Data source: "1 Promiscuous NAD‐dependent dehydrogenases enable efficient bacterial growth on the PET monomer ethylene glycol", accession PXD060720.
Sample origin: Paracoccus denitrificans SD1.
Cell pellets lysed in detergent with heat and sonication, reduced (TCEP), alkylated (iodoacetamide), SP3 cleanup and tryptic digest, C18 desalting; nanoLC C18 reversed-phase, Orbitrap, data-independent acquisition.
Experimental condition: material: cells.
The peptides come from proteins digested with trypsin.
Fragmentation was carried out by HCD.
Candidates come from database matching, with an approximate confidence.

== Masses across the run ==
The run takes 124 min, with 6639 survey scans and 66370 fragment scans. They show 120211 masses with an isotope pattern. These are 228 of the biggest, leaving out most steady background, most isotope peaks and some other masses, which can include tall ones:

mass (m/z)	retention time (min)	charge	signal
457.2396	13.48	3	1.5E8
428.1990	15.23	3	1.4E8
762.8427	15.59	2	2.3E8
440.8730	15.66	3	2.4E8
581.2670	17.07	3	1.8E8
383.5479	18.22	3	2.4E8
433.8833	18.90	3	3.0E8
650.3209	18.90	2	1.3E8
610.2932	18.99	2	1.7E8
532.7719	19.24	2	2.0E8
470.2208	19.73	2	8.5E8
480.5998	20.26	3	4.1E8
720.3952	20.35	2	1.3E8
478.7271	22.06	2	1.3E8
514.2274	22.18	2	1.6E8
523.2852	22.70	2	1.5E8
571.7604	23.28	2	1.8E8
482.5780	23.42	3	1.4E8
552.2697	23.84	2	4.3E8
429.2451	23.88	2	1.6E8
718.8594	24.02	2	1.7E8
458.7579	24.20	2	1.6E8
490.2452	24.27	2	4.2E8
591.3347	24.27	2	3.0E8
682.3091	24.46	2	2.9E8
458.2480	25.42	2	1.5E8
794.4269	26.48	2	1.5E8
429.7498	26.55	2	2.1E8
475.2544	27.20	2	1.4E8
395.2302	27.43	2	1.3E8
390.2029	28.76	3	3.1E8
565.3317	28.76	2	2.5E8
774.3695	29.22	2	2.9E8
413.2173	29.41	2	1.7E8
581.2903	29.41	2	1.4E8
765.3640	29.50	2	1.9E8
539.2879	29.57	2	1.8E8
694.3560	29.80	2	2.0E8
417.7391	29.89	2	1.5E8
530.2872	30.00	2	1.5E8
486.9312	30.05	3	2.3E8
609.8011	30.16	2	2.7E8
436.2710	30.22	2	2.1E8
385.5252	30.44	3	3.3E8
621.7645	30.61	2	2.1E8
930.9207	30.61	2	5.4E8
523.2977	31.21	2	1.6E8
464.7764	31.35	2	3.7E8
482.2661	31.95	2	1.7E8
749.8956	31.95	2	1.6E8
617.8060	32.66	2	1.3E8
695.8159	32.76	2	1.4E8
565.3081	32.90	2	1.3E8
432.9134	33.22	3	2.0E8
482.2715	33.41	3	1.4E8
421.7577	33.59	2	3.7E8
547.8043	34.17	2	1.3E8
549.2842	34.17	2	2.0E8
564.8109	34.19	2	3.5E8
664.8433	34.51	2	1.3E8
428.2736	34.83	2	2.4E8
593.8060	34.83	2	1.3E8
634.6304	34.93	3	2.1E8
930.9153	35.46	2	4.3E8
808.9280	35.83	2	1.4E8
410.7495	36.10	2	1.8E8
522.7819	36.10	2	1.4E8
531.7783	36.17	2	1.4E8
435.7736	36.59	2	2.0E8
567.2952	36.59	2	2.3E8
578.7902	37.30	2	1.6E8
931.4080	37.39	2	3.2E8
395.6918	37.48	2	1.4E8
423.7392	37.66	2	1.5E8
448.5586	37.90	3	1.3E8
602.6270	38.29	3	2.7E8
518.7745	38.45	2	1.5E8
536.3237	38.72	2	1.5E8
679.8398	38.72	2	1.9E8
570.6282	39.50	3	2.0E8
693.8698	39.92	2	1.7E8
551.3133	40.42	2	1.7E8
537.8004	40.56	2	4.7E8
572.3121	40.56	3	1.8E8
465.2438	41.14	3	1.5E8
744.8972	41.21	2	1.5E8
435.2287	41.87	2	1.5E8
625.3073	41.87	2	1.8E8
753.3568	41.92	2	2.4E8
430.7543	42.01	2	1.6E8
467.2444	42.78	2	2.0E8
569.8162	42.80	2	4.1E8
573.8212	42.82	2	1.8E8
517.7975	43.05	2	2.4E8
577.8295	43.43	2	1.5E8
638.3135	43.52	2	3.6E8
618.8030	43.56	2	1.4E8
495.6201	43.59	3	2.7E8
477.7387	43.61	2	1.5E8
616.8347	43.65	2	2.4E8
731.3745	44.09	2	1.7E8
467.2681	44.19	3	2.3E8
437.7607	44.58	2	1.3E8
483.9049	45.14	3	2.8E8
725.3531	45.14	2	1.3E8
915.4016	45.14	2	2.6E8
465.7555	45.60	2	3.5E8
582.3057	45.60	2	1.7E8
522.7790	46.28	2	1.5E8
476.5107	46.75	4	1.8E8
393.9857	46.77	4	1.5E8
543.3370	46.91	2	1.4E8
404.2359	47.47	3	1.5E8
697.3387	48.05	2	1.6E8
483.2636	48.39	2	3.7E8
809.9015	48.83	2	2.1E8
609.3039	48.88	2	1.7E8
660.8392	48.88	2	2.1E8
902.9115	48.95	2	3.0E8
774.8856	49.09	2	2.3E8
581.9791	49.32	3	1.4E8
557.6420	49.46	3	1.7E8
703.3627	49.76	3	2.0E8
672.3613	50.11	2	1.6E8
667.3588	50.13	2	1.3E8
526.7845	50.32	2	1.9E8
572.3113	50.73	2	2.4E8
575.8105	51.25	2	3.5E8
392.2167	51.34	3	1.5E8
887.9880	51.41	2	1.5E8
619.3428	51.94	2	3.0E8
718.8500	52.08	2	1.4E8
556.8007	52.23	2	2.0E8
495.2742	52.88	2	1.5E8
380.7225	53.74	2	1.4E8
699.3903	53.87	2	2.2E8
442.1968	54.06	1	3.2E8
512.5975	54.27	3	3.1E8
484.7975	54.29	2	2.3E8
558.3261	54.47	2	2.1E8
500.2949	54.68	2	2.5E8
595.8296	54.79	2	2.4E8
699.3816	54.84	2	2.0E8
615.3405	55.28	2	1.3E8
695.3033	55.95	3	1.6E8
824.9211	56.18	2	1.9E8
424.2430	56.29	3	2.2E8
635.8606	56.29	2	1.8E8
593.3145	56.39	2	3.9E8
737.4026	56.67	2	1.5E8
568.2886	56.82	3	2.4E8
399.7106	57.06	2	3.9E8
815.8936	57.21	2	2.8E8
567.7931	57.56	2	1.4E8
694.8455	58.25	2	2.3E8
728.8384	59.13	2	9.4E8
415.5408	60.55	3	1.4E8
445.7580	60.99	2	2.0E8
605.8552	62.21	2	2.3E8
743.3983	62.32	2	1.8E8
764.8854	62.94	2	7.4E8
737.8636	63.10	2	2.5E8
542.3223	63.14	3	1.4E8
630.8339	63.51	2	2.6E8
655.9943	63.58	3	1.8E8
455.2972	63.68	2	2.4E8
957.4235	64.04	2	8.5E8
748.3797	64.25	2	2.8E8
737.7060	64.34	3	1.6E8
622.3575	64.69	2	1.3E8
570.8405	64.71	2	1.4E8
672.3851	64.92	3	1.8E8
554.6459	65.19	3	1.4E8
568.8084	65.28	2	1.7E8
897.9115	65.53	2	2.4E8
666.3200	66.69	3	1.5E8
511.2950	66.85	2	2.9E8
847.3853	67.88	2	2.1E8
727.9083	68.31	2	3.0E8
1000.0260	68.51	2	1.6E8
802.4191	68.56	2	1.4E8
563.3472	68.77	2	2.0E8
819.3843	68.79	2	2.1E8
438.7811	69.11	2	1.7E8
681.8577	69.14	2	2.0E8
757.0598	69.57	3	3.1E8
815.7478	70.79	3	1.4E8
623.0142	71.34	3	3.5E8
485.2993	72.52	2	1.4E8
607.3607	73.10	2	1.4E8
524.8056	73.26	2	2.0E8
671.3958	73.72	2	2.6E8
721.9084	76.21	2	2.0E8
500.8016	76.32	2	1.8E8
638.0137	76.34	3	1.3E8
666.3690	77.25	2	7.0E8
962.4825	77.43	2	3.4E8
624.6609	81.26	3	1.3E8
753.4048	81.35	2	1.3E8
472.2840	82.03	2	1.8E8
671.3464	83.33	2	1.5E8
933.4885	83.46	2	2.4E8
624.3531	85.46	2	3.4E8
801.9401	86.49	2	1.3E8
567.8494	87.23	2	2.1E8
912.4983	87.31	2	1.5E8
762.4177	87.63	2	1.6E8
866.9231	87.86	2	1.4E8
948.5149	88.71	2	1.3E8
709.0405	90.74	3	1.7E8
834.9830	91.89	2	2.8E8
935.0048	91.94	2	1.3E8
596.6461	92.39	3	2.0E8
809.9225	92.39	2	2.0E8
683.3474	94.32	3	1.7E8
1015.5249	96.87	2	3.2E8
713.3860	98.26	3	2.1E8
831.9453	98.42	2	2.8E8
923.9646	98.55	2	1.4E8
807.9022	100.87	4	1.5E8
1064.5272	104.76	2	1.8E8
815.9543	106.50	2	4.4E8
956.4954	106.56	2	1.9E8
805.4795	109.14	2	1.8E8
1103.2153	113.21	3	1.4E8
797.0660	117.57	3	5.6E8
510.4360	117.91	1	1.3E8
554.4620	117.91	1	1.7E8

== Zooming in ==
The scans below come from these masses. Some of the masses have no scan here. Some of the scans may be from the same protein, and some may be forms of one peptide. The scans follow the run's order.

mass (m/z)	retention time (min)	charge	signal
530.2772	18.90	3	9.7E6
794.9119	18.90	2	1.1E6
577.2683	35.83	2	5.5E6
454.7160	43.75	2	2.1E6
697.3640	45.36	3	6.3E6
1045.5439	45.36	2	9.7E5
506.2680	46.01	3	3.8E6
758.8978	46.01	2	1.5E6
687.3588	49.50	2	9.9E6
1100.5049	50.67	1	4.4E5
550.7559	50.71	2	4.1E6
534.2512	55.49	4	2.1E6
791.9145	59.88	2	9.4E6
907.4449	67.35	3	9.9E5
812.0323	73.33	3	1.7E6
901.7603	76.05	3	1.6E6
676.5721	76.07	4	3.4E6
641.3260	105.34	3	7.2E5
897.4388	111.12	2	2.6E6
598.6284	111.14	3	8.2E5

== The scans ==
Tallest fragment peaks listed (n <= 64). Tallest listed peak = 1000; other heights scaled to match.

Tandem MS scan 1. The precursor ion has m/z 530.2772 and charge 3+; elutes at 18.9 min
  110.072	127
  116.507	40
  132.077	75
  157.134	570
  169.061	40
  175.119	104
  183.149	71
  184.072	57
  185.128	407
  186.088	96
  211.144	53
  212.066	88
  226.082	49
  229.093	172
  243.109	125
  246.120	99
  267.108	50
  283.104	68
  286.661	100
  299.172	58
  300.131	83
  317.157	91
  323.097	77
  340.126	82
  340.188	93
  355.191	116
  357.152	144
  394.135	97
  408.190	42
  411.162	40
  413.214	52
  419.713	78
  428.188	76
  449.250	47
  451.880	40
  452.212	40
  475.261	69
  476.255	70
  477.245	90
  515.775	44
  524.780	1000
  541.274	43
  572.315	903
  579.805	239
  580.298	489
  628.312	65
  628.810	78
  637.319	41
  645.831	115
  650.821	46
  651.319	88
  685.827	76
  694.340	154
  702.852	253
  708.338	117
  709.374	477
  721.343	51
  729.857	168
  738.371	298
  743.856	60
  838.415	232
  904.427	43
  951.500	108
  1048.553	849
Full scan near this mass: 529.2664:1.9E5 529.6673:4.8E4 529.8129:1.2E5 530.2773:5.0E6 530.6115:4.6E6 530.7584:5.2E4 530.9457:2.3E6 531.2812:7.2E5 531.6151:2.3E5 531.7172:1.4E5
Peptide: IANNQPLEHPSNVR
Confidence: 99%
Also possible: -
Source protein: TRAP dicarboxylate transporter, DctP subunit (Pden_4817, A1BBI4)
Peak labels:
175.12 y1
475.26 y4
572.32 y5
286.66 y5 2+
709.37 y6
355.19 y6 2+
838.42 y7
419.71 y7 2+
951.50 y8
476.26 y8 2+
1048.55 y9
524.78 y9 2+
645.83 y11 2+
702.85 y12 2+
738.37 y13 2+
185.13 b2
299.17 b3
413.21 b4
541.27 b5
515.78 y9-H2O 2+
579.81 y10-H2O 2+
580.30 y10-NH3 2+
637.32 y11-NH3 2+
694.34 y12-NH3 2+
729.86 y13-NH3 2+
157.13 a2
183.15 internal-PL-CO
186.09 internal-AN
211.14 internal-PL
229.09 internal-NN
243.11 internal-NQ
267.11 internal-EH
300.13 internal-ANN
340.19 internal-PLE
357.15 internal-NNQ
428.19 internal-ANNQ
477.25 internal-PLEH
110.07 Imm-H

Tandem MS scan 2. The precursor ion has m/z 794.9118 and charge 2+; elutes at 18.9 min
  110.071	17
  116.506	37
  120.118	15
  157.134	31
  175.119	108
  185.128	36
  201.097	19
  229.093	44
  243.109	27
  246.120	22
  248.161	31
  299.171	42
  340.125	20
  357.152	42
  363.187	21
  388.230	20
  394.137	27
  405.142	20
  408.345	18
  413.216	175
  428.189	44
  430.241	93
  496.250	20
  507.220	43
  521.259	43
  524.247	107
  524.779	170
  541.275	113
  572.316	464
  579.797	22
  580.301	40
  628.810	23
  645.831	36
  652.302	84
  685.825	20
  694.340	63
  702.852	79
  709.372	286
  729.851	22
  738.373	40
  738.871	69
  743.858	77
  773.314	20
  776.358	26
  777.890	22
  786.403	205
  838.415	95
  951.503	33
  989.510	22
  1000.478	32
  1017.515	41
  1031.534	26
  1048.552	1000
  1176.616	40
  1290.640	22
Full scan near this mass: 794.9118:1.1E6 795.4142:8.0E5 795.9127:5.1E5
The same neutral mass as scan 1, in a different charge state and at about the same time. The peaks in common include scan 1's y6, y7, y8, y9, y9 2+, y11 2+, y12 2+ and y13 2+.
Peptide: IANNQPLEHPSNVR
Confidence: 99%
Also possible: -
Source protein: TRAP dicarboxylate transporter, DctP subunit (Pden_4817, A1BBI4)
Peak labels:
175.12 y1
388.23 y3
572.32 y5
709.37 y6
838.42 y7
951.50 y8
1048.55 y9
524.78 y9 2+
1176.62 y10
1290.64 y11
645.83 y11 2+
702.85 y12 2+
738.37 y13 2+
185.13 b2
299.17 b3
413.22 b4
541.28 b5
1017.52 b9
1031.53 y9-NH3
579.80 y10-H2O 2+
580.30 y10-NH3 2+
694.34 y12-NH3 2+
729.85 y13-NH3 2+
524.25 b5-NH3
1000.48 b9-NH3
157.13 a2
989.51 a9
786.40 precursor-NH3 2+
201.10 internal-NN-CO
229.09 internal-NN
243.11 internal-NQ
357.15 internal-NNQ
428.19 internal-ANNQ
110.07 Imm-H
738.87 y13 2+ isotope

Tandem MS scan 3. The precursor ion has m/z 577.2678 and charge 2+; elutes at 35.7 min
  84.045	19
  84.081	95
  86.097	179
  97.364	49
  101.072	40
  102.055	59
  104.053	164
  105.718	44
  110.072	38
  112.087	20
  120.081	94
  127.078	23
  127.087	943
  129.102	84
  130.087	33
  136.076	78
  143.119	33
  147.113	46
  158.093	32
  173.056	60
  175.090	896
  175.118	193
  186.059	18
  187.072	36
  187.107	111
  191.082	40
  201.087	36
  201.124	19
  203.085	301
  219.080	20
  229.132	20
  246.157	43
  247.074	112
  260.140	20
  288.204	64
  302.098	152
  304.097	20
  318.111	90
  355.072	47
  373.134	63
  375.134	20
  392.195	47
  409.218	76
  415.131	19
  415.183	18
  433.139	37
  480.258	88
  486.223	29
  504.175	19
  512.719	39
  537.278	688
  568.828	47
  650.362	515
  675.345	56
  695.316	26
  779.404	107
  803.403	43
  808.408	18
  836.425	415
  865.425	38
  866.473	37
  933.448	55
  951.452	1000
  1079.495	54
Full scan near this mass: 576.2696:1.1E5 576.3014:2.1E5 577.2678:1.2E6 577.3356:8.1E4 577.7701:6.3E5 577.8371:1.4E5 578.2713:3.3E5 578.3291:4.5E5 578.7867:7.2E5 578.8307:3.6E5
Peptide: AMDGELGAYAR
Confidence: 99%
Also possible: -
Source protein: TRAP dicarboxylate transporter, DctP subunit (Pden_4817, A1BBI4)
Peak labels:
175.12 y1
246.16 y2
409.22 y3
480.26 y4
537.28 y5
650.36 y6
779.40 y7
836.43 y8
951.45 y9
203.09 b2
318.11 b3
375.13 b4
504.18 b5
158.09 y1-NH3
229.13 y2-NH3
392.20 y3-NH3
933.45 y9-H2O
175.09 a2
173.06 internal-DG
187.07 internal-GE
219.08 internal-MD-CO
247.07 internal-MD
302.10 internal-DGE
304.10 internal-MDG
415.18 internal-DGEL
433.14 internal-MDGE
84.05 Imm-E-H2O
86.10 Imm-L/I
102.06 Imm-E
104.05 Imm-M
112.09 Imm-R-NH3
136.08 Imm-Y

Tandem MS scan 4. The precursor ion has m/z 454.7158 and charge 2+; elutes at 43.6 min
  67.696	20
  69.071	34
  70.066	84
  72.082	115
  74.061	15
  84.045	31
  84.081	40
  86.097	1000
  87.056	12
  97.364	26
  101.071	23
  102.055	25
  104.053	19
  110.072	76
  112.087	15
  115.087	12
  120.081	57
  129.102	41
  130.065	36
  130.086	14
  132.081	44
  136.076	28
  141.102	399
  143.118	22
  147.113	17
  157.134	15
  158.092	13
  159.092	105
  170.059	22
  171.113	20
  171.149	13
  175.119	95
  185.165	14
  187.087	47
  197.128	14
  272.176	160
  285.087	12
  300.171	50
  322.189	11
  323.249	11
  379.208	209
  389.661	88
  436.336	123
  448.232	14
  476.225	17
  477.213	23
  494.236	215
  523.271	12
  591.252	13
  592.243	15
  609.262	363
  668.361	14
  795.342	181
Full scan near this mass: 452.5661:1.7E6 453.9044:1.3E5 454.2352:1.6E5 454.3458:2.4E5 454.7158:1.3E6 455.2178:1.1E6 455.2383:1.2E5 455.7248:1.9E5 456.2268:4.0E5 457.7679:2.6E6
Peptide: IWDN[+0.9840]GFR
Confidence: 99%
Also possible: -
Source protein: TRAP dicarboxylate transporter, DctP subunit (Pden_4817, A1BBI4)
Peak labels:
175.12 y1
322.19 y2
379.21 y3
494.24 y4
609.26 y5
795.34 y6
300.17 b2
158.09 y1-NH3
476.23 y4-H2O
477.21 y4-NH3
591.25 y5-H2O
389.66 y6-NH3 2+
272.18 a2
86.10 Imm-L/I
112.09 Imm-R-NH3
120.08 Imm-F
159.09 Imm-W

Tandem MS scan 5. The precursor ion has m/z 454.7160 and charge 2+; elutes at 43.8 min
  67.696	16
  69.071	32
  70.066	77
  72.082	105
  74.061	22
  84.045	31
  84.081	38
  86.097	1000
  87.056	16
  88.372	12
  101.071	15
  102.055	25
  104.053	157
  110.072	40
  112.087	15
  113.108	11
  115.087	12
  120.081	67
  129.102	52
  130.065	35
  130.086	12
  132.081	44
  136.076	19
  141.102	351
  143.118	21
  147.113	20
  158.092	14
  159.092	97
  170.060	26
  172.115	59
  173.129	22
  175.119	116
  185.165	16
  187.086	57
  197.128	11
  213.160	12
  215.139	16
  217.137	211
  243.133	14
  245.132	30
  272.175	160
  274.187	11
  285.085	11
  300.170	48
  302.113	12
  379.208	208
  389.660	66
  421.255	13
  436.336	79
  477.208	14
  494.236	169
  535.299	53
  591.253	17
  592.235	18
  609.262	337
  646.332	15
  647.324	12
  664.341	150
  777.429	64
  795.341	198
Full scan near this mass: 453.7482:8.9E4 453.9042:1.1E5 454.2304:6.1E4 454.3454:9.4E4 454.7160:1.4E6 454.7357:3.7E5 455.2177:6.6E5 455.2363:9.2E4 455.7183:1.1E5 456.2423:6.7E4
Same precursor as scan 4 and at about the same time. Shared peaks include scan 4's b2, y1, y3, y4, y5 and y6.
Peptide: IWDN[+0.9840]GFR
Confidence: 99%
Also possible: -
Source protein: TRAP dicarboxylate transporter, DctP subunit (Pden_4817, A1BBI4)
Peak labels:
175.12 y1
379.21 y3
494.24 y4
609.26 y5
795.34 y6
300.17 b2
158.09 y1-NH3
477.21 y4-NH3
591.25 y5-H2O
592.24 y5-NH3
389.66 y6-NH3 2+
272.18 a2
302.11 internal-WD
86.10 Imm-L/I
112.09 Imm-R-NH3
120.08 Imm-F
159.09 Imm-W

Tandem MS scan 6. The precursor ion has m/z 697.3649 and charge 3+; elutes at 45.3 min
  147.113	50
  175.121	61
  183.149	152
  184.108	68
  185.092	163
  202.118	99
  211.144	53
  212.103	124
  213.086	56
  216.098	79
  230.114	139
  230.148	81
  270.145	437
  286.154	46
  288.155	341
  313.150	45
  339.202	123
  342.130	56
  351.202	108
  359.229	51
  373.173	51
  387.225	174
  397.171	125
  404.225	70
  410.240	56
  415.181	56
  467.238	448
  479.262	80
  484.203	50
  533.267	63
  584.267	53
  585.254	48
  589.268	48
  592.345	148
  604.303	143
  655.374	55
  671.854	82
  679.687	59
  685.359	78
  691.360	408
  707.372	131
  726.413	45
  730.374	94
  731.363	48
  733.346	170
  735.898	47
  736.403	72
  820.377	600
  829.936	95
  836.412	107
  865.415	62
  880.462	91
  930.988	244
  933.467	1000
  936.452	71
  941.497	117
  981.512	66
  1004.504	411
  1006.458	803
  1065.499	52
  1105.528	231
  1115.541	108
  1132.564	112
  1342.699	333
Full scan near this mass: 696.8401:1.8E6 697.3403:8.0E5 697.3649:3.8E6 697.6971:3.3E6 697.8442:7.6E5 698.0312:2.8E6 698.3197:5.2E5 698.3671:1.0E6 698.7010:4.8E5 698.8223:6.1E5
Peptide: QTTTSTKPIQAPEDLQGFK
Confidence: 99%
Also possible: -
Source protein: TRAP dicarboxylate transporter, DctP subunit (Pden_4817, A1BBI4)
Peak labels:
147.11 y1
351.20 y3
479.26 y4
592.35 y5
707.37 y6
836.41 y7
933.47 y8
467.24 y8 2+
1004.50 y9
1132.56 y10
1342.70 y12
671.85 y12 2+
735.90 y13 2+
829.94 y15 2+
880.46 y16 2+
930.99 y17 2+
981.51 y18 2+
230.11 b2
1115.54 y10-NH3
212.10 b2-H2O
213.09 b2-NH3
313.15 b3-H2O
415.18 b4-NH3
730.37 b7-H2O
731.36 b7-NH3
941.50 b9-NH3
202.12 a2
691.36 precursor-H2O 3+
183.15 internal-PI-CO
211.14 internal-PI
230.15 internal-TK
339.20 internal-PIQ
342.13 internal-PED
410.24 internal-PIQA
736.40 y13 2+ isotope
Probably mixed in: SSIVWSEAEASAR (2+, m/z 696.84): b3 288.16, b4 387.23, y4 404.23, y5 533.27, y6 604.30, y7 733.35, y8 820.38, y9 1006.46, y10 1105.53

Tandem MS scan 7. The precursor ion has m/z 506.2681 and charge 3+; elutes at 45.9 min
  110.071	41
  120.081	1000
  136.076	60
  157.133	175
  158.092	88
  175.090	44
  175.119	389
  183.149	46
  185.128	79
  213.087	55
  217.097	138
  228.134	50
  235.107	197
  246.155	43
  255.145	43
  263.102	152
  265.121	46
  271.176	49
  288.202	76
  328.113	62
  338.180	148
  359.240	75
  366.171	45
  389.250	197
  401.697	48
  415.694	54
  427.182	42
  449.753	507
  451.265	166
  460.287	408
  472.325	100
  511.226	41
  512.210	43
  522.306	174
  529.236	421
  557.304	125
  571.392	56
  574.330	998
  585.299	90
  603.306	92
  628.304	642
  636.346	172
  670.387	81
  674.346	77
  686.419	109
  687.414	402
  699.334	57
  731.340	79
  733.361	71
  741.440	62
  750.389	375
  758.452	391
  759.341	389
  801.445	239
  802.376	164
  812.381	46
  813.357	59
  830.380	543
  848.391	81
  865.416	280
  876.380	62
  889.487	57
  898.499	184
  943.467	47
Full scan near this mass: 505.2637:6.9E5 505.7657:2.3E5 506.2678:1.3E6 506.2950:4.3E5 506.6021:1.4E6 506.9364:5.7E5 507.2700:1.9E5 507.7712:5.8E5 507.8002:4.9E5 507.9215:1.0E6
Peptide: QREDVMALNATLR
Confidence: 99%
Also possible: -
Source protein: TRAP dicarboxylate transporter, DctP subunit (Pden_4817, A1BBI4)
Peak labels:
175.12 y1
288.20 y2
389.25 y3
460.29 y4
574.33 y5
687.41 y6
758.45 y7
889.49 y8
529.24 b4
265.12 b4 2+
628.30 b5
759.34 b6
830.38 b7
415.69 b7 2+
943.47 b8
158.09 y1-NH3
271.18 y2-NH3
557.30 y5-NH3
670.39 y6-NH3
511.23 b4-H2O
512.21 b4-NH3
813.36 b7-NH3
157.13 internal-AL-CO
185.13 internal-AL
228.13 internal-LN

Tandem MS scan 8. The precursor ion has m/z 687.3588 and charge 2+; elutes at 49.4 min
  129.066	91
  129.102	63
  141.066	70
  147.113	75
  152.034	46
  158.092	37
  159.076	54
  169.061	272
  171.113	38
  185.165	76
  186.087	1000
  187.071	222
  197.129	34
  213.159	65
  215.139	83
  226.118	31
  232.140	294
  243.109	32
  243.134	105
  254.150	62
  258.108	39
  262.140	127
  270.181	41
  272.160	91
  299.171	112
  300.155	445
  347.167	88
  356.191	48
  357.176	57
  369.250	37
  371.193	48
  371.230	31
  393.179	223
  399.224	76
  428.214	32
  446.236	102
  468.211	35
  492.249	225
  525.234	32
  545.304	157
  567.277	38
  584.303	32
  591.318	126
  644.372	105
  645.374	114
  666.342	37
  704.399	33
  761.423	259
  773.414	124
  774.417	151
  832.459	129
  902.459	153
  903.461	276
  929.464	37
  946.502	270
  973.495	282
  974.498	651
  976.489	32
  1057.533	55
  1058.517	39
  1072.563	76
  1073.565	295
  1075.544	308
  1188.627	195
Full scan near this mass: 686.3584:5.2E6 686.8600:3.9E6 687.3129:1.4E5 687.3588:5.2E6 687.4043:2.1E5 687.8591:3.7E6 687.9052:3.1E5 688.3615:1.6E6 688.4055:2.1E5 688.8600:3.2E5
Peptide: GQIENAGLVVMDK
Confidence: 99%
Also possible: -
Source protein: TRAP dicarboxylate transporter, DctP subunit (Pden_4817, A1BBI4)
Peak labels:
147.11 y1
262.14 y2
393.18 y3
492.25 y4
591.32 y5
704.40 y6
761.42 y7
832.46 y8
946.50 y9
1075.54 y10
1188.63 y11
186.09 b2
299.17 b3
428.21 b4
129.10 y1-H2O
1057.53 y10-H2O
1058.52 y10-NH3
169.06 b2-NH3
525.23 b5-NH3
158.09 a2
129.07 internal-AG
171.11 internal-GL
185.17 internal-LV-CO
213.16 internal-LV
215.14 internal-IE-CO
243.11 internal-NAG
243.13 internal-IE
270.18 internal-GLV
356.19 internal-NAGL
357.18 internal-IEN
369.25 internal-GLVV
371.19 internal-QIE

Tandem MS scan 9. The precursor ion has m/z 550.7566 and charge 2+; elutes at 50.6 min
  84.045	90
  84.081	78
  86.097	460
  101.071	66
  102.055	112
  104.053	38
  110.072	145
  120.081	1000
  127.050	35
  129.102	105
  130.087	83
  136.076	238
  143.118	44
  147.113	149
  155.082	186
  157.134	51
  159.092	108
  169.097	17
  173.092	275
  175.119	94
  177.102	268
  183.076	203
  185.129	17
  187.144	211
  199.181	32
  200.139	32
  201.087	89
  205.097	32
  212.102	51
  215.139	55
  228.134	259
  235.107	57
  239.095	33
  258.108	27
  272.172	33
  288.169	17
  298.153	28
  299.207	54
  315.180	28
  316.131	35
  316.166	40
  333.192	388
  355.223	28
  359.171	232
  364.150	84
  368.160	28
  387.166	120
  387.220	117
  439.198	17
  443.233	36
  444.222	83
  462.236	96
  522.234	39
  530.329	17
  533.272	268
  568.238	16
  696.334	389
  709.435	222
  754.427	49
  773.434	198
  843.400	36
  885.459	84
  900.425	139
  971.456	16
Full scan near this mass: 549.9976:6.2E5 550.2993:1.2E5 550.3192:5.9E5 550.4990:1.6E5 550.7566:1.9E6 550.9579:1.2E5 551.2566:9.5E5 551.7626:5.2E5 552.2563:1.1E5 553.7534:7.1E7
Peptide: EAGFYAEWK
Confidence: 99%
Also possible: -
Source protein: TRAP dicarboxylate transporter, DctP subunit (Pden_4817, A1BBI4)
Peak labels:
147.11 y1
333.19 y2
462.24 y3
533.27 y4
696.33 y5
843.40 y6
900.43 y7
971.46 y8
201.09 b2
258.11 b3
568.24 b5
129.10 y1-H2O
130.09 y1-NH3
315.18 y2-H2O
316.17 y2-NH3
444.22 y3-H2O
183.08 b2-H2O
387.17 b4-H2O
102.06 a1
173.09 a2
177.10 internal-GF-CO
205.10 internal-GF
235.11 internal-YA
316.13 internal-EW
364.15 internal-YAE
368.16 internal-GFY
439.20 internal-AGFY
84.05 Imm-E-H2O
84.08 Imm-K-NH3
120.08 Imm-F
136.08 Imm-Y
159.09 Imm-W

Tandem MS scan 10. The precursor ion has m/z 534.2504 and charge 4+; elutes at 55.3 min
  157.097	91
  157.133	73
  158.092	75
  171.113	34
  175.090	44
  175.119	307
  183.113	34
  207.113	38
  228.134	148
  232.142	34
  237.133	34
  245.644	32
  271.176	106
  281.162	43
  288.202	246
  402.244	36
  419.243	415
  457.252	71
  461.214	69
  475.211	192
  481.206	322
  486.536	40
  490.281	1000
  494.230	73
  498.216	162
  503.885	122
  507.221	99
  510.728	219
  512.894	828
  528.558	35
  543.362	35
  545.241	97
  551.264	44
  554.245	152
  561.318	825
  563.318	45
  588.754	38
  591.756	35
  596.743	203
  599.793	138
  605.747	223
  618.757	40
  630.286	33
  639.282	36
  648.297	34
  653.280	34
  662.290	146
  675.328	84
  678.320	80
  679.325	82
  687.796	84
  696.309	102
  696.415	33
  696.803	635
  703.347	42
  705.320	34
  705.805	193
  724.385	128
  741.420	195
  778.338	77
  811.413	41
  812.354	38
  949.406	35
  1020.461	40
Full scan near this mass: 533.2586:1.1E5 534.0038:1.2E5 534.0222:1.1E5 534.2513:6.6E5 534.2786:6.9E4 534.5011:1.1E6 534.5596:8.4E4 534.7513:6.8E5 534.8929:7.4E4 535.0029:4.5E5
Peptide: no reliable match

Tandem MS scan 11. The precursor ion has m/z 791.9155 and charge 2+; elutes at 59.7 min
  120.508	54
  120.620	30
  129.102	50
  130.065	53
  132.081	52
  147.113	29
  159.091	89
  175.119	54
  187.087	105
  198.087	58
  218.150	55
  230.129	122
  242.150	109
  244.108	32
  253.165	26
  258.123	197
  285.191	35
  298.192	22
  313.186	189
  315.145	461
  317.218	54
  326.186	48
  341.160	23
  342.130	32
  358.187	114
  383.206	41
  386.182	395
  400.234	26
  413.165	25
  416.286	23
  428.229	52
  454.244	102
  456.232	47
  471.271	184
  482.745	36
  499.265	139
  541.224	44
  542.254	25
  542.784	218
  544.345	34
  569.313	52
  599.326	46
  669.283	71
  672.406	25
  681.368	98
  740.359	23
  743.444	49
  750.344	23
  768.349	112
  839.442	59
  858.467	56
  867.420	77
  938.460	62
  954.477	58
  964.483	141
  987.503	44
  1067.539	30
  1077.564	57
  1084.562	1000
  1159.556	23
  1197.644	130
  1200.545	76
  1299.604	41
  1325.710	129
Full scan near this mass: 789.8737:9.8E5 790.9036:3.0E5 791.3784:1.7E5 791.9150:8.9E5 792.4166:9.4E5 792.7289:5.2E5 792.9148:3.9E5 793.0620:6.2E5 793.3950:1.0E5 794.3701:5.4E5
Peptide: AWGALPEDAQQVVAK
Confidence: 99%
Also possible: -
Source protein: TRAP dicarboxylate transporter, DctP subunit (Pden_4817, A1BBI4)
Peak labels:
147.11 y1
218.15 y2
317.22 y3
416.29 y4
544.35 y5
672.41 y6
743.44 y7
858.47 y8
987.50 y9
1084.56 y10
542.78 y10 2+
1197.64 y11
599.33 y11 2+
1325.71 y13
258.12 b2
315.15 b3
386.18 b4
499.27 b5
129.10 y1-H2O
1067.54 y10-NH3
230.13 a2
358.19 a4
471.27 a5
242.15 internal-GAL
244.11 internal-WG
342.13 internal-PED
413.17 internal-PEDA
428.23 internal-WGAL
541.22 internal-PEDAQ
669.28 internal-PEDAQQ
159.09 Imm-W
Probably mixed in: LRPGAADPGEIVDMDGNVLGSHR (3+, m/z 792.73): y1 175.12, y4 456.23, y5 569.31, b7 681.37, y8 839.44, y9 954.48, b10 964.48, b11 1077.56, y11 1200.55, y12 1299.60

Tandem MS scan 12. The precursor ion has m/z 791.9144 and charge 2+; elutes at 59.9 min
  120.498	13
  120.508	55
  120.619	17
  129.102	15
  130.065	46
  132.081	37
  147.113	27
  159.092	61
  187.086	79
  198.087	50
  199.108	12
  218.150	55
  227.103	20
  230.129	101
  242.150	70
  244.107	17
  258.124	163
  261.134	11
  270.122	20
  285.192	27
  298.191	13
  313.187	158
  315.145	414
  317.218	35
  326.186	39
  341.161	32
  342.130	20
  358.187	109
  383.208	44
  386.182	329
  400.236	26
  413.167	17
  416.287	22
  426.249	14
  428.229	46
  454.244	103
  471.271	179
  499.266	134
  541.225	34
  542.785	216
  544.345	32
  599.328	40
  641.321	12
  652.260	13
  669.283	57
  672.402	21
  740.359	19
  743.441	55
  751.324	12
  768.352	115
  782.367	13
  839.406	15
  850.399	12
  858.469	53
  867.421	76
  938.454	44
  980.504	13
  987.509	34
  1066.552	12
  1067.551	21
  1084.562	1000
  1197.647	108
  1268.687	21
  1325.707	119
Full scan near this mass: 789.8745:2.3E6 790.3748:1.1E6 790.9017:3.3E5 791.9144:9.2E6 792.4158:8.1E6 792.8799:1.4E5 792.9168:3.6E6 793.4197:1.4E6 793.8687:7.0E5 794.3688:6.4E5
The same precursor as scan 11 and at about the same time. Recurring here: that scan's y7, y8, y9, y10, y10 2+, y11, y11 2+ and y13.
Peptide: AWGALPEDAQQVVAK
Confidence: 99%
Also possible: -
Source protein: TRAP dicarboxylate transporter, DctP subunit (Pden_4817, A1BBI4)
Peak labels:
147.11 y1
218.15 y2
317.22 y3
416.29 y4
544.35 y5
672.40 y6
743.44 y7
858.47 y8
987.51 y9
1084.56 y10
542.79 y10 2+
1197.65 y11
599.33 y11 2+
1268.69 y12
1325.71 y13
258.12 b2
315.15 b3
386.18 b4
499.27 b5
129.10 y1-H2O
1066.55 y10-H2O
230.13 a2
358.19 a4
471.27 a5
199.11 internal-PE-CO
227.10 internal-PE
242.15 internal-GAL
244.11 internal-WG
342.13 internal-PED
413.17 internal-PEDA
428.23 internal-WGAL
541.23 internal-PEDAQ
669.28 internal-PEDAQQ
159.09 Imm-W

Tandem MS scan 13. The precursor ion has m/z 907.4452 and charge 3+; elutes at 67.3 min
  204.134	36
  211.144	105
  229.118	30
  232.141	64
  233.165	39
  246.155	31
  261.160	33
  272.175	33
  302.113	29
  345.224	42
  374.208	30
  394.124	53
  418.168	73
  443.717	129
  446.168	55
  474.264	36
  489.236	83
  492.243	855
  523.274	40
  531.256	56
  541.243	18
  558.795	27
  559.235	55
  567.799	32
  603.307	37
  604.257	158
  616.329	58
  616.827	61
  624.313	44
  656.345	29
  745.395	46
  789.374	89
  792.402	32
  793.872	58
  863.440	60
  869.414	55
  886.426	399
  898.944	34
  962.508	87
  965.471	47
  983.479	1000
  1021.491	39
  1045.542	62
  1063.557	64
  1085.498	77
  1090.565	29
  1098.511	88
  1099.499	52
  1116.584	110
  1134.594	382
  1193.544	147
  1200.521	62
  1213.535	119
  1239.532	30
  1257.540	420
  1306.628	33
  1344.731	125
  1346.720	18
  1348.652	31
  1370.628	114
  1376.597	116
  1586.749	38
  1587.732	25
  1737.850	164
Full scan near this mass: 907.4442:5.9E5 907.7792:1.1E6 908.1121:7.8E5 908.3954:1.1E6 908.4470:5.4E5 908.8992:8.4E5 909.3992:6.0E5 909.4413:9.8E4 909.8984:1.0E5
Peptide: LFEPHPAAVTAPIYDDPPGEEEIGR
Confidence: 99%
Also possible: -
Source protein: DNA-directed DNA polymerase (Pden_2767, A1B5Q7)
Peak labels:
232.14 y2
345.22 y3
474.26 y4
603.31 y5
789.37 y7
886.43 y8
443.72 y8 2+
983.48 y9
492.24 y9 2+
1098.51 y10
1213.54 y11
1376.60 y12
793.87 y14 2+
261.16 b2
624.31 b5
792.40 b7
863.44 b8
962.51 b9
1063.56 b10
1134.59 b11
567.80 b11 2+
616.33 b12 2+
1344.73 b13
1737.85 b16
965.47 y9-H2O
541.24 y10-NH3 2+
1045.54 b10-H2O
523.27 b10-H2O 2+
1116.58 b11-H2O
558.80 b11-H2O 2+
745.40 b14-H2O 2+
233.17 a2
211.14 internal-PI
374.21 internal-PIY
394.12 internal-YDD
489.24 internal-PIYD
604.26 internal-PIYDD
616.83 b12 2+ isotope
Probably mixed in: GSDWLGDTDAM[+15.9949]EYLAR (2+, m/z 908.40): y2 246.16, b4 446.17, y7 869.41, y9 1085.50, y10 1200.52, y11 1257.54, y12 1370.63

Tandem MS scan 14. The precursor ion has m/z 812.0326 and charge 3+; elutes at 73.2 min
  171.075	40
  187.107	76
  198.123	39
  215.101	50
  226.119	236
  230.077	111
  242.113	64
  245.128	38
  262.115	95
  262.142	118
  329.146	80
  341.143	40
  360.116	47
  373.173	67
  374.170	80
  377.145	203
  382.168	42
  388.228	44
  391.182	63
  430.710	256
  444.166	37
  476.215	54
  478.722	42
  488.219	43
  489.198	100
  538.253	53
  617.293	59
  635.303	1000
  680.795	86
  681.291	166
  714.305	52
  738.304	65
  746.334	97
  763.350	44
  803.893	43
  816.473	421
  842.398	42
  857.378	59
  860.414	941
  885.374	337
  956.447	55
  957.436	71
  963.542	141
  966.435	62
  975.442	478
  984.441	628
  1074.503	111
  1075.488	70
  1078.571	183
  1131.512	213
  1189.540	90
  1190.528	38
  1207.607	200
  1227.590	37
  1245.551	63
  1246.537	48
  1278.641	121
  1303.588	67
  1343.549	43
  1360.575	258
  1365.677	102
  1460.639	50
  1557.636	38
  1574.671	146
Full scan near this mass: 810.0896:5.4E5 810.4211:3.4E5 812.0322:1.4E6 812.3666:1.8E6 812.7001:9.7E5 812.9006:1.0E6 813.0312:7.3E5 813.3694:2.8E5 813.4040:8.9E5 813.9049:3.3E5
Peptide: GDLEEHGFVFNDVDPQPFEDK
Confidence: 99%
Also possible: -
Source protein: TRAP dicarboxylate transporter, DctP subunit (Pden_4817, A1BBI4)
Peak labels:
262.14 y2
391.18 y3
538.25 y4
635.30 y5
763.35 y6
860.41 y7
430.71 y7 2+
975.44 y8
488.22 y8 2+
1074.50 y9
1189.54 y10
1303.59 y11
681.29 b6
341.14 b6 2+
738.30 b7
885.37 b8
984.44 b9
1131.51 b10
1245.55 b11
1360.58 b12
680.80 b12 2+
1574.67 b14
373.17 y3-H2O
617.29 y5-H2O
746.33 y6-NH3
842.40 y7-H2O
957.44 y8-H2O
966.44 b9-H2O
1343.55 b12-NH3
1557.64 b14-NH3
857.38 a8
956.45 a9
187.11 internal-DV-CO
198.12 internal-PQ-CO
215.10 internal-DV
226.12 internal-PQ
230.08 internal-ND
245.13 internal-PF
329.15 internal-NDV
374.17 internal-PFE
377.15 internal-FND
476.22 internal-VFND
489.20 internal-PFED
714.31 internal-PQPFED
Probably mixed in: TSASAEDFPAFIVNR (2+, m/z 812.90): y3 388.23, y7 816.47, y8 963.54, y9 1078.57, y10 1207.61, y11 1278.64, y12 1365.68

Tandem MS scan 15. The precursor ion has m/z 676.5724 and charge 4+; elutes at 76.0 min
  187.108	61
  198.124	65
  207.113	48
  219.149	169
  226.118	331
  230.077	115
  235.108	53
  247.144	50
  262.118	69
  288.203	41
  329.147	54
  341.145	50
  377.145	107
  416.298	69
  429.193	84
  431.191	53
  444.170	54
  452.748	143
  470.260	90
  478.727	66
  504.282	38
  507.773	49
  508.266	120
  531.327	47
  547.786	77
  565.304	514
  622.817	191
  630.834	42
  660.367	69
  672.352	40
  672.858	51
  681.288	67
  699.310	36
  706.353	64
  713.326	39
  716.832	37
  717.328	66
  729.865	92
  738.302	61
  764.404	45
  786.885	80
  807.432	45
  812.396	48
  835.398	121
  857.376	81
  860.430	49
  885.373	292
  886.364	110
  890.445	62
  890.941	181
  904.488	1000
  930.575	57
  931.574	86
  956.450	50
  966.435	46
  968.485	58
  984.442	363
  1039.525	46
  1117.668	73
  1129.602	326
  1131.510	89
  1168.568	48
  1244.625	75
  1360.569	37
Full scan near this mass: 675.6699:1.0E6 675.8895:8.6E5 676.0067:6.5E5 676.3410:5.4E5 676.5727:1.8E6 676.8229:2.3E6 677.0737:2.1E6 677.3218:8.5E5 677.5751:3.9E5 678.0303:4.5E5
Relative to scan 14, this peptide measures about 269.18 Da heavier. Recurring here: that scan's b6, b6 2+, b7, b8, b9, b10 and b12. Moved by the same mass: scan 14's y2 to 531.33 (y4 here), y3 to 660.37 (y5 here), y4 to 807.43 (y6 here), y5 to 904.49 (y7 here), y7 to 1129.60 (y9 here).
Peptide: GDLEEHGFVFNDVDPQPFEDKLR
Confidence: 99%
Also possible: -
Source protein: TRAP dicarboxylate transporter, DctP subunit (Pden_4817, A1BBI4)
Peak labels:
288.20 y2
416.30 y3
531.33 y4
660.37 y5
807.43 y6
904.49 y7
452.75 y7 2+
1129.60 y9
565.30 y9 2+
1244.63 y10
622.82 y10 2+
672.35 y11 2+
729.87 y12 2+
786.89 y13 2+
681.29 b6
341.15 b6 2+
738.30 b7
885.37 b8
984.44 b9
1131.51 b10
1360.57 b12
507.77 y8-H2O 2+
508.27 y8-NH3 2+
966.44 b9-H2O
857.38 a8
956.45 a9
198.12 internal-PQ-CO
219.15 internal-FV-CO
226.12 internal-PQ
230.08 internal-ND
247.14 internal-FV
262.12 internal-FN
329.15 internal-NDV
377.15 internal-FND
444.17 internal-NDVD
672.86 y11 2+ isotope

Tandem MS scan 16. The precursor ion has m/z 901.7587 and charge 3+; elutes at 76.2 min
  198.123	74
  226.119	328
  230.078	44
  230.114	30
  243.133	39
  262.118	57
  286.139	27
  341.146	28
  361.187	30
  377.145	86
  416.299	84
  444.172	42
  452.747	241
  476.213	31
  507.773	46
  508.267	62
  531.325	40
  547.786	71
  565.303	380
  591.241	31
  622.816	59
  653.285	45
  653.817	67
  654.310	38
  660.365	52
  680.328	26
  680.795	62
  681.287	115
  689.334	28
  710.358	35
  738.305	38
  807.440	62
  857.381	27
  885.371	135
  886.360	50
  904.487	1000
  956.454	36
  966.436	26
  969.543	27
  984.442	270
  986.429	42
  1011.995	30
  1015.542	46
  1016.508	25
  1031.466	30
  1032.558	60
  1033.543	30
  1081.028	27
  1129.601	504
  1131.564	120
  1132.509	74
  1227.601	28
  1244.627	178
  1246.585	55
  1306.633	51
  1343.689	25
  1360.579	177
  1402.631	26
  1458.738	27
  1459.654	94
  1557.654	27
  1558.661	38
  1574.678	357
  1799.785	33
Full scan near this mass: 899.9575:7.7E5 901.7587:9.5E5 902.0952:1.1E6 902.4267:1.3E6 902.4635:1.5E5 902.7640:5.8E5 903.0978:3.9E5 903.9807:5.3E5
Same neutral mass as scan 15, at another charge and at about the same time. The peaks in common include scan 15's y5, y6, y7, y7 2+, y9, y9 2+, y10 and y10 2+.
Peptide: GDLEEHGFVFNDVDPQPFEDKLR
Confidence: 99%
Also possible: -
Source protein: TRAP dicarboxylate transporter, DctP subunit (Pden_4817, A1BBI4)
Peak labels:
416.30 y3
531.33 y4
660.37 y5
807.44 y6
904.49 y7
452.75 y7 2+
1032.56 y8
1129.60 y9
565.30 y9 2+
1244.63 y10
622.82 y10 2+
1343.69 y11
1012.00 y17 2+
286.14 b3
681.29 b6
341.15 b6 2+
738.31 b7
885.37 b8
984.44 b9
1360.58 b12
680.80 b12 2+
1459.65 b13
1574.68 b14
1799.79 b16
507.77 y8-H2O 2+
508.27 y8-NH3 2+
1227.60 y10-NH3
966.44 b9-H2O
1557.65 b14-NH3
653.29 a6
857.38 a8
198.12 internal-PQ-CO
226.12 internal-PQ
230.08 internal-ND
243.13 internal-LE
262.12 internal-FN
361.19 internal-VFN
377.15 internal-FND
444.17 internal-NDVD
476.21 internal-VFND
1558.66 b14-NH3 isotope

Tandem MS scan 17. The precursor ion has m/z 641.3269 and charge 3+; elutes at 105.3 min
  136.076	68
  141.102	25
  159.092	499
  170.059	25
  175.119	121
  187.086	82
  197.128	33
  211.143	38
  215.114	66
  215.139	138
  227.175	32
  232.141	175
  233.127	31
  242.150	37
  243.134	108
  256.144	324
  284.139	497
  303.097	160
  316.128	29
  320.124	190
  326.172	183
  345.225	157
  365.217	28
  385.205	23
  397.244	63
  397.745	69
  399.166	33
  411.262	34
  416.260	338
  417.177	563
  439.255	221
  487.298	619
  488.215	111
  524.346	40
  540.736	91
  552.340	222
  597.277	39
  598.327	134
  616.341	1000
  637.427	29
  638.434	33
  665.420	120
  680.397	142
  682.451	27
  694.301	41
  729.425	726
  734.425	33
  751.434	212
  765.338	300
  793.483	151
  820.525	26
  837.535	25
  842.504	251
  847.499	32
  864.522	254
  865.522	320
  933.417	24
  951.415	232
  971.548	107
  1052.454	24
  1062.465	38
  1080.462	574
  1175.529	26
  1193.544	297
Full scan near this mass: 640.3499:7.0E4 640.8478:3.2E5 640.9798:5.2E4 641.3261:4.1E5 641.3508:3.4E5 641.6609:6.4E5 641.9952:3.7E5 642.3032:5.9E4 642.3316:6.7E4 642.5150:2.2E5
Peptide: KTYGDEAWEILEAAIGR
Confidence: 99%
Also possible: -
Source protein: TRAP dicarboxylate transporter, DctP subunit (Pden_4817, A1BBI4)
Peak labels:
175.12 y1
232.14 y2
345.23 y3
416.26 y4
487.30 y5
616.34 y6
729.43 y7
365.22 y7 2+
842.50 y8
971.55 y9
694.30 b6
765.34 b7
951.42 b8
1080.46 b9
540.74 b9 2+
1193.54 b10
597.28 b10 2+
215.11 y2-NH3
598.33 y6-H2O
933.42 b8-H2O
1062.47 b9-H2O
1175.53 b10-H2O
215.14 internal-EI-CO
227.18 internal-IL
242.15 internal-AIG
243.13 internal-EI
316.13 internal-WE
385.21 internal-LEAA
136.08 Imm-Y
159.09 Imm-W
Probably mixed in: IPLDLLQAPWD (2+, m/z 640.85): b2 211.14, y2 320.12, y3 417.18, b4 439.26, y4 488.22, b5 552.34, b6 665.42, b7 793.48, b8 864.52

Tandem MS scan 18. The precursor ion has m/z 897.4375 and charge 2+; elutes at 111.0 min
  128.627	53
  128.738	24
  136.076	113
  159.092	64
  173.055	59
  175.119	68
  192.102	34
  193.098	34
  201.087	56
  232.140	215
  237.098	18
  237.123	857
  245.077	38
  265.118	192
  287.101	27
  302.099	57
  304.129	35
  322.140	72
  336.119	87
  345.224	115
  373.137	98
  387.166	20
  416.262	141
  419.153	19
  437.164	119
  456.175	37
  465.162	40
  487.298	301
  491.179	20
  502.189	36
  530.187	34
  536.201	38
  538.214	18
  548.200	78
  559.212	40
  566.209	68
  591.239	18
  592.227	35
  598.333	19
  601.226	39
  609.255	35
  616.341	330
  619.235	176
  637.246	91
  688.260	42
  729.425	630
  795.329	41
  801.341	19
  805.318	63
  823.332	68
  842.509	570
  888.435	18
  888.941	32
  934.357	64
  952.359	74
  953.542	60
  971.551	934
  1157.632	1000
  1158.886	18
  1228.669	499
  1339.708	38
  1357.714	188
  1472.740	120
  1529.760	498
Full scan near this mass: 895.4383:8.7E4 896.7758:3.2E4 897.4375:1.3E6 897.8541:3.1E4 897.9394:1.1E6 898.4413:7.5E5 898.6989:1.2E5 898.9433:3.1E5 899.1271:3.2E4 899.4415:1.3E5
Relative to scan 17, this peptide measures about 128.10 Da lighter. Recurring here: that scan's y2, y3, y4, y5, y6, y7, y8 and y9. Moved by the same mass: scan 17's b6 to 566.21 (b5 here), b7 to 637.25 (b6 here), b8 to 823.33 (b7 here), b9 to 952.36 (b8 here).
Peptide: TYGDEAWEILEAAIGR
Confidence: 99%
Also possible: -
Source protein: TRAP dicarboxylate transporter, DctP subunit (Pden_4817, A1BBI4)
Peak labels:
175.12 y1
232.14 y2
345.22 y3
416.26 y4
487.30 y5
616.34 y6
729.43 y7
842.51 y8
971.55 y9
1157.63 y10
1228.67 y11
1357.71 y12
1472.74 y13
1529.76 y14
265.12 b2
322.14 b3
437.16 b4
566.21 b5
637.25 b6
823.33 b7
952.36 b8
598.33 y6-H2O
953.54 y9-H2O
1339.71 y12-H2O
304.13 b3-H2O
419.15 b4-H2O
548.20 b5-H2O
619.24 b6-H2O
805.32 b7-H2O
934.36 b8-H2O
237.12 a2
538.21 a5
609.26 a6
795.33 a7
888.44 precursor-H2O 2+
173.06 internal-GD
201.09 internal-EA
245.08 internal-DE
302.10 internal-GDE
336.12 internal-YGD
373.14 internal-GDEA
387.17 internal-EAW
465.16 internal-YGDE
502.19 internal-DEAW
136.08 Imm-Y
159.09 Imm-W
888.94 precursor-H2O 2+ isotope

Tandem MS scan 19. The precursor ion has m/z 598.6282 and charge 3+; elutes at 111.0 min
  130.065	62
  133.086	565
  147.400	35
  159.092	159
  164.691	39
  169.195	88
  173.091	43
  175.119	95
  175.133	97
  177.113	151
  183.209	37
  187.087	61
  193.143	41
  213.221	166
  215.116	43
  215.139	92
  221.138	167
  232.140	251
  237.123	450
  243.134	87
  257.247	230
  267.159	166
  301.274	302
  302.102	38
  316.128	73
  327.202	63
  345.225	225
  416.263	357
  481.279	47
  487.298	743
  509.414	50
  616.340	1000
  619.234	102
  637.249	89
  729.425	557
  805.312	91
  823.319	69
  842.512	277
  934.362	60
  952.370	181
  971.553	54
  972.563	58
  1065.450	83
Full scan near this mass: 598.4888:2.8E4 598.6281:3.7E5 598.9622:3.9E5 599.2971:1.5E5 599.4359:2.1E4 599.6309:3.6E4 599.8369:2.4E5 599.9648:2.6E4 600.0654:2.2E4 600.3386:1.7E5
Same neutral mass as scan 18, at another charge and at about the same time. Recurring here: that scan's y2, y3, y4, y5, y6, y7, y8 and y9.
Peptide: TYGDEAWEILEAAIGR
Confidence: 99%
Also possible: -
Source protein: TRAP dicarboxylate transporter, DctP subunit (Pden_4817, A1BBI4)
Peak labels:
175.12 y1
232.14 y2
345.23 y3
416.26 y4
487.30 y5
616.34 y6
729.43 y7
842.51 y8
971.55 y9
637.25 b6
823.32 b7
952.37 b8
1065.45 b9
215.12 y2-NH3
619.23 b6-H2O
805.31 b7-H2O
934.36 b8-H2O
237.12 a2
215.14 internal-EI-CO
243.13 internal-EI
316.13 internal-WE
159.09 Imm-W
972.56 y9 isotope

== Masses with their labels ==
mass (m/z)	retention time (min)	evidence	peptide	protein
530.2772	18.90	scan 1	IANNQPLEHPSNVR	TRAP dicarboxylate transporter, DctP subunit (A1BBI4)
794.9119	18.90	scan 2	IANNQPLEHPSNVR	TRAP dicarboxylate transporter, DctP subunit (A1BBI4)
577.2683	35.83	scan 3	AMDGELGAYAR	TRAP dicarboxylate transporter, DctP subunit (A1BBI4)
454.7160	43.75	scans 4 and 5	IWDN[+0.9840]GFR	TRAP dicarboxylate transporter, DctP subunit (A1BBI4)
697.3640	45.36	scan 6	QTTTSTKPIQAPEDLQGFK	TRAP dicarboxylate transporter, DctP subunit (A1BBI4)
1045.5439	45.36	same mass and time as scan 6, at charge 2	QTTTSTKPIQAPEDLQGFK	TRAP dicarboxylate transporter, DctP subunit (A1BBI4)
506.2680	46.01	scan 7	QREDVMALNATLR	TRAP dicarboxylate transporter, DctP subunit (A1BBI4)
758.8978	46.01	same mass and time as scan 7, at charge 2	QREDVMALNATLR	TRAP dicarboxylate transporter, DctP subunit (A1BBI4)
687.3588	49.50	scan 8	GQIENAGLVVMDK	TRAP dicarboxylate transporter, DctP subunit (A1BBI4)
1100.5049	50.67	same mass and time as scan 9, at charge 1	EAGFYAEWK	TRAP dicarboxylate transporter, DctP subunit (A1BBI4)
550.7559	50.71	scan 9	EAGFYAEWK	TRAP dicarboxylate transporter, DctP subunit (A1BBI4)
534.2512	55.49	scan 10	not assigned	-
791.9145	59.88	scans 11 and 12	AWGALPEDAQQVVAK	TRAP dicarboxylate transporter, DctP subunit (A1BBI4)
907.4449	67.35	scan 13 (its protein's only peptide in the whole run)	LFEPHPAAVTAPIYDDPPGEEEIGR	DNA-directed DNA polymerase (A1B5Q7) (rests on one peptide)
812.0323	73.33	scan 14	GDLEEHGFVFNDVDPQPFEDK	TRAP dicarboxylate transporter, DctP subunit (A1BBI4)
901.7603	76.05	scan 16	GDLEEHGFVFNDVDPQPFEDKLR	TRAP dicarboxylate transporter, DctP subunit (A1BBI4)
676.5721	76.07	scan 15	GDLEEHGFVFNDVDPQPFEDKLR	TRAP dicarboxylate transporter, DctP subunit (A1BBI4)
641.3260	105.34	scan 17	KTYGDEAWEILEAAIGR	TRAP dicarboxylate transporter, DctP subunit (A1BBI4)
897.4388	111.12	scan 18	TYGDEAWEILEAAIGR	TRAP dicarboxylate transporter, DctP subunit (A1BBI4)
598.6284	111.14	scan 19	TYGDEAWEILEAAIGR	TRAP dicarboxylate transporter, DctP subunit (A1BBI4)

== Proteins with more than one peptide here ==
- Scans 1, 2, 3, 4, 5, 6, 7, 8, 9, 11, 12, 14, 15, 16, 17, 18 and 19: 12 peptides of TRAP dicarboxylate transporter, DctP subunit (Pden_4817, A1BBI4). These scans cover residues 36-49, 125-174, 251-265 and 274-335 of its 338 residues.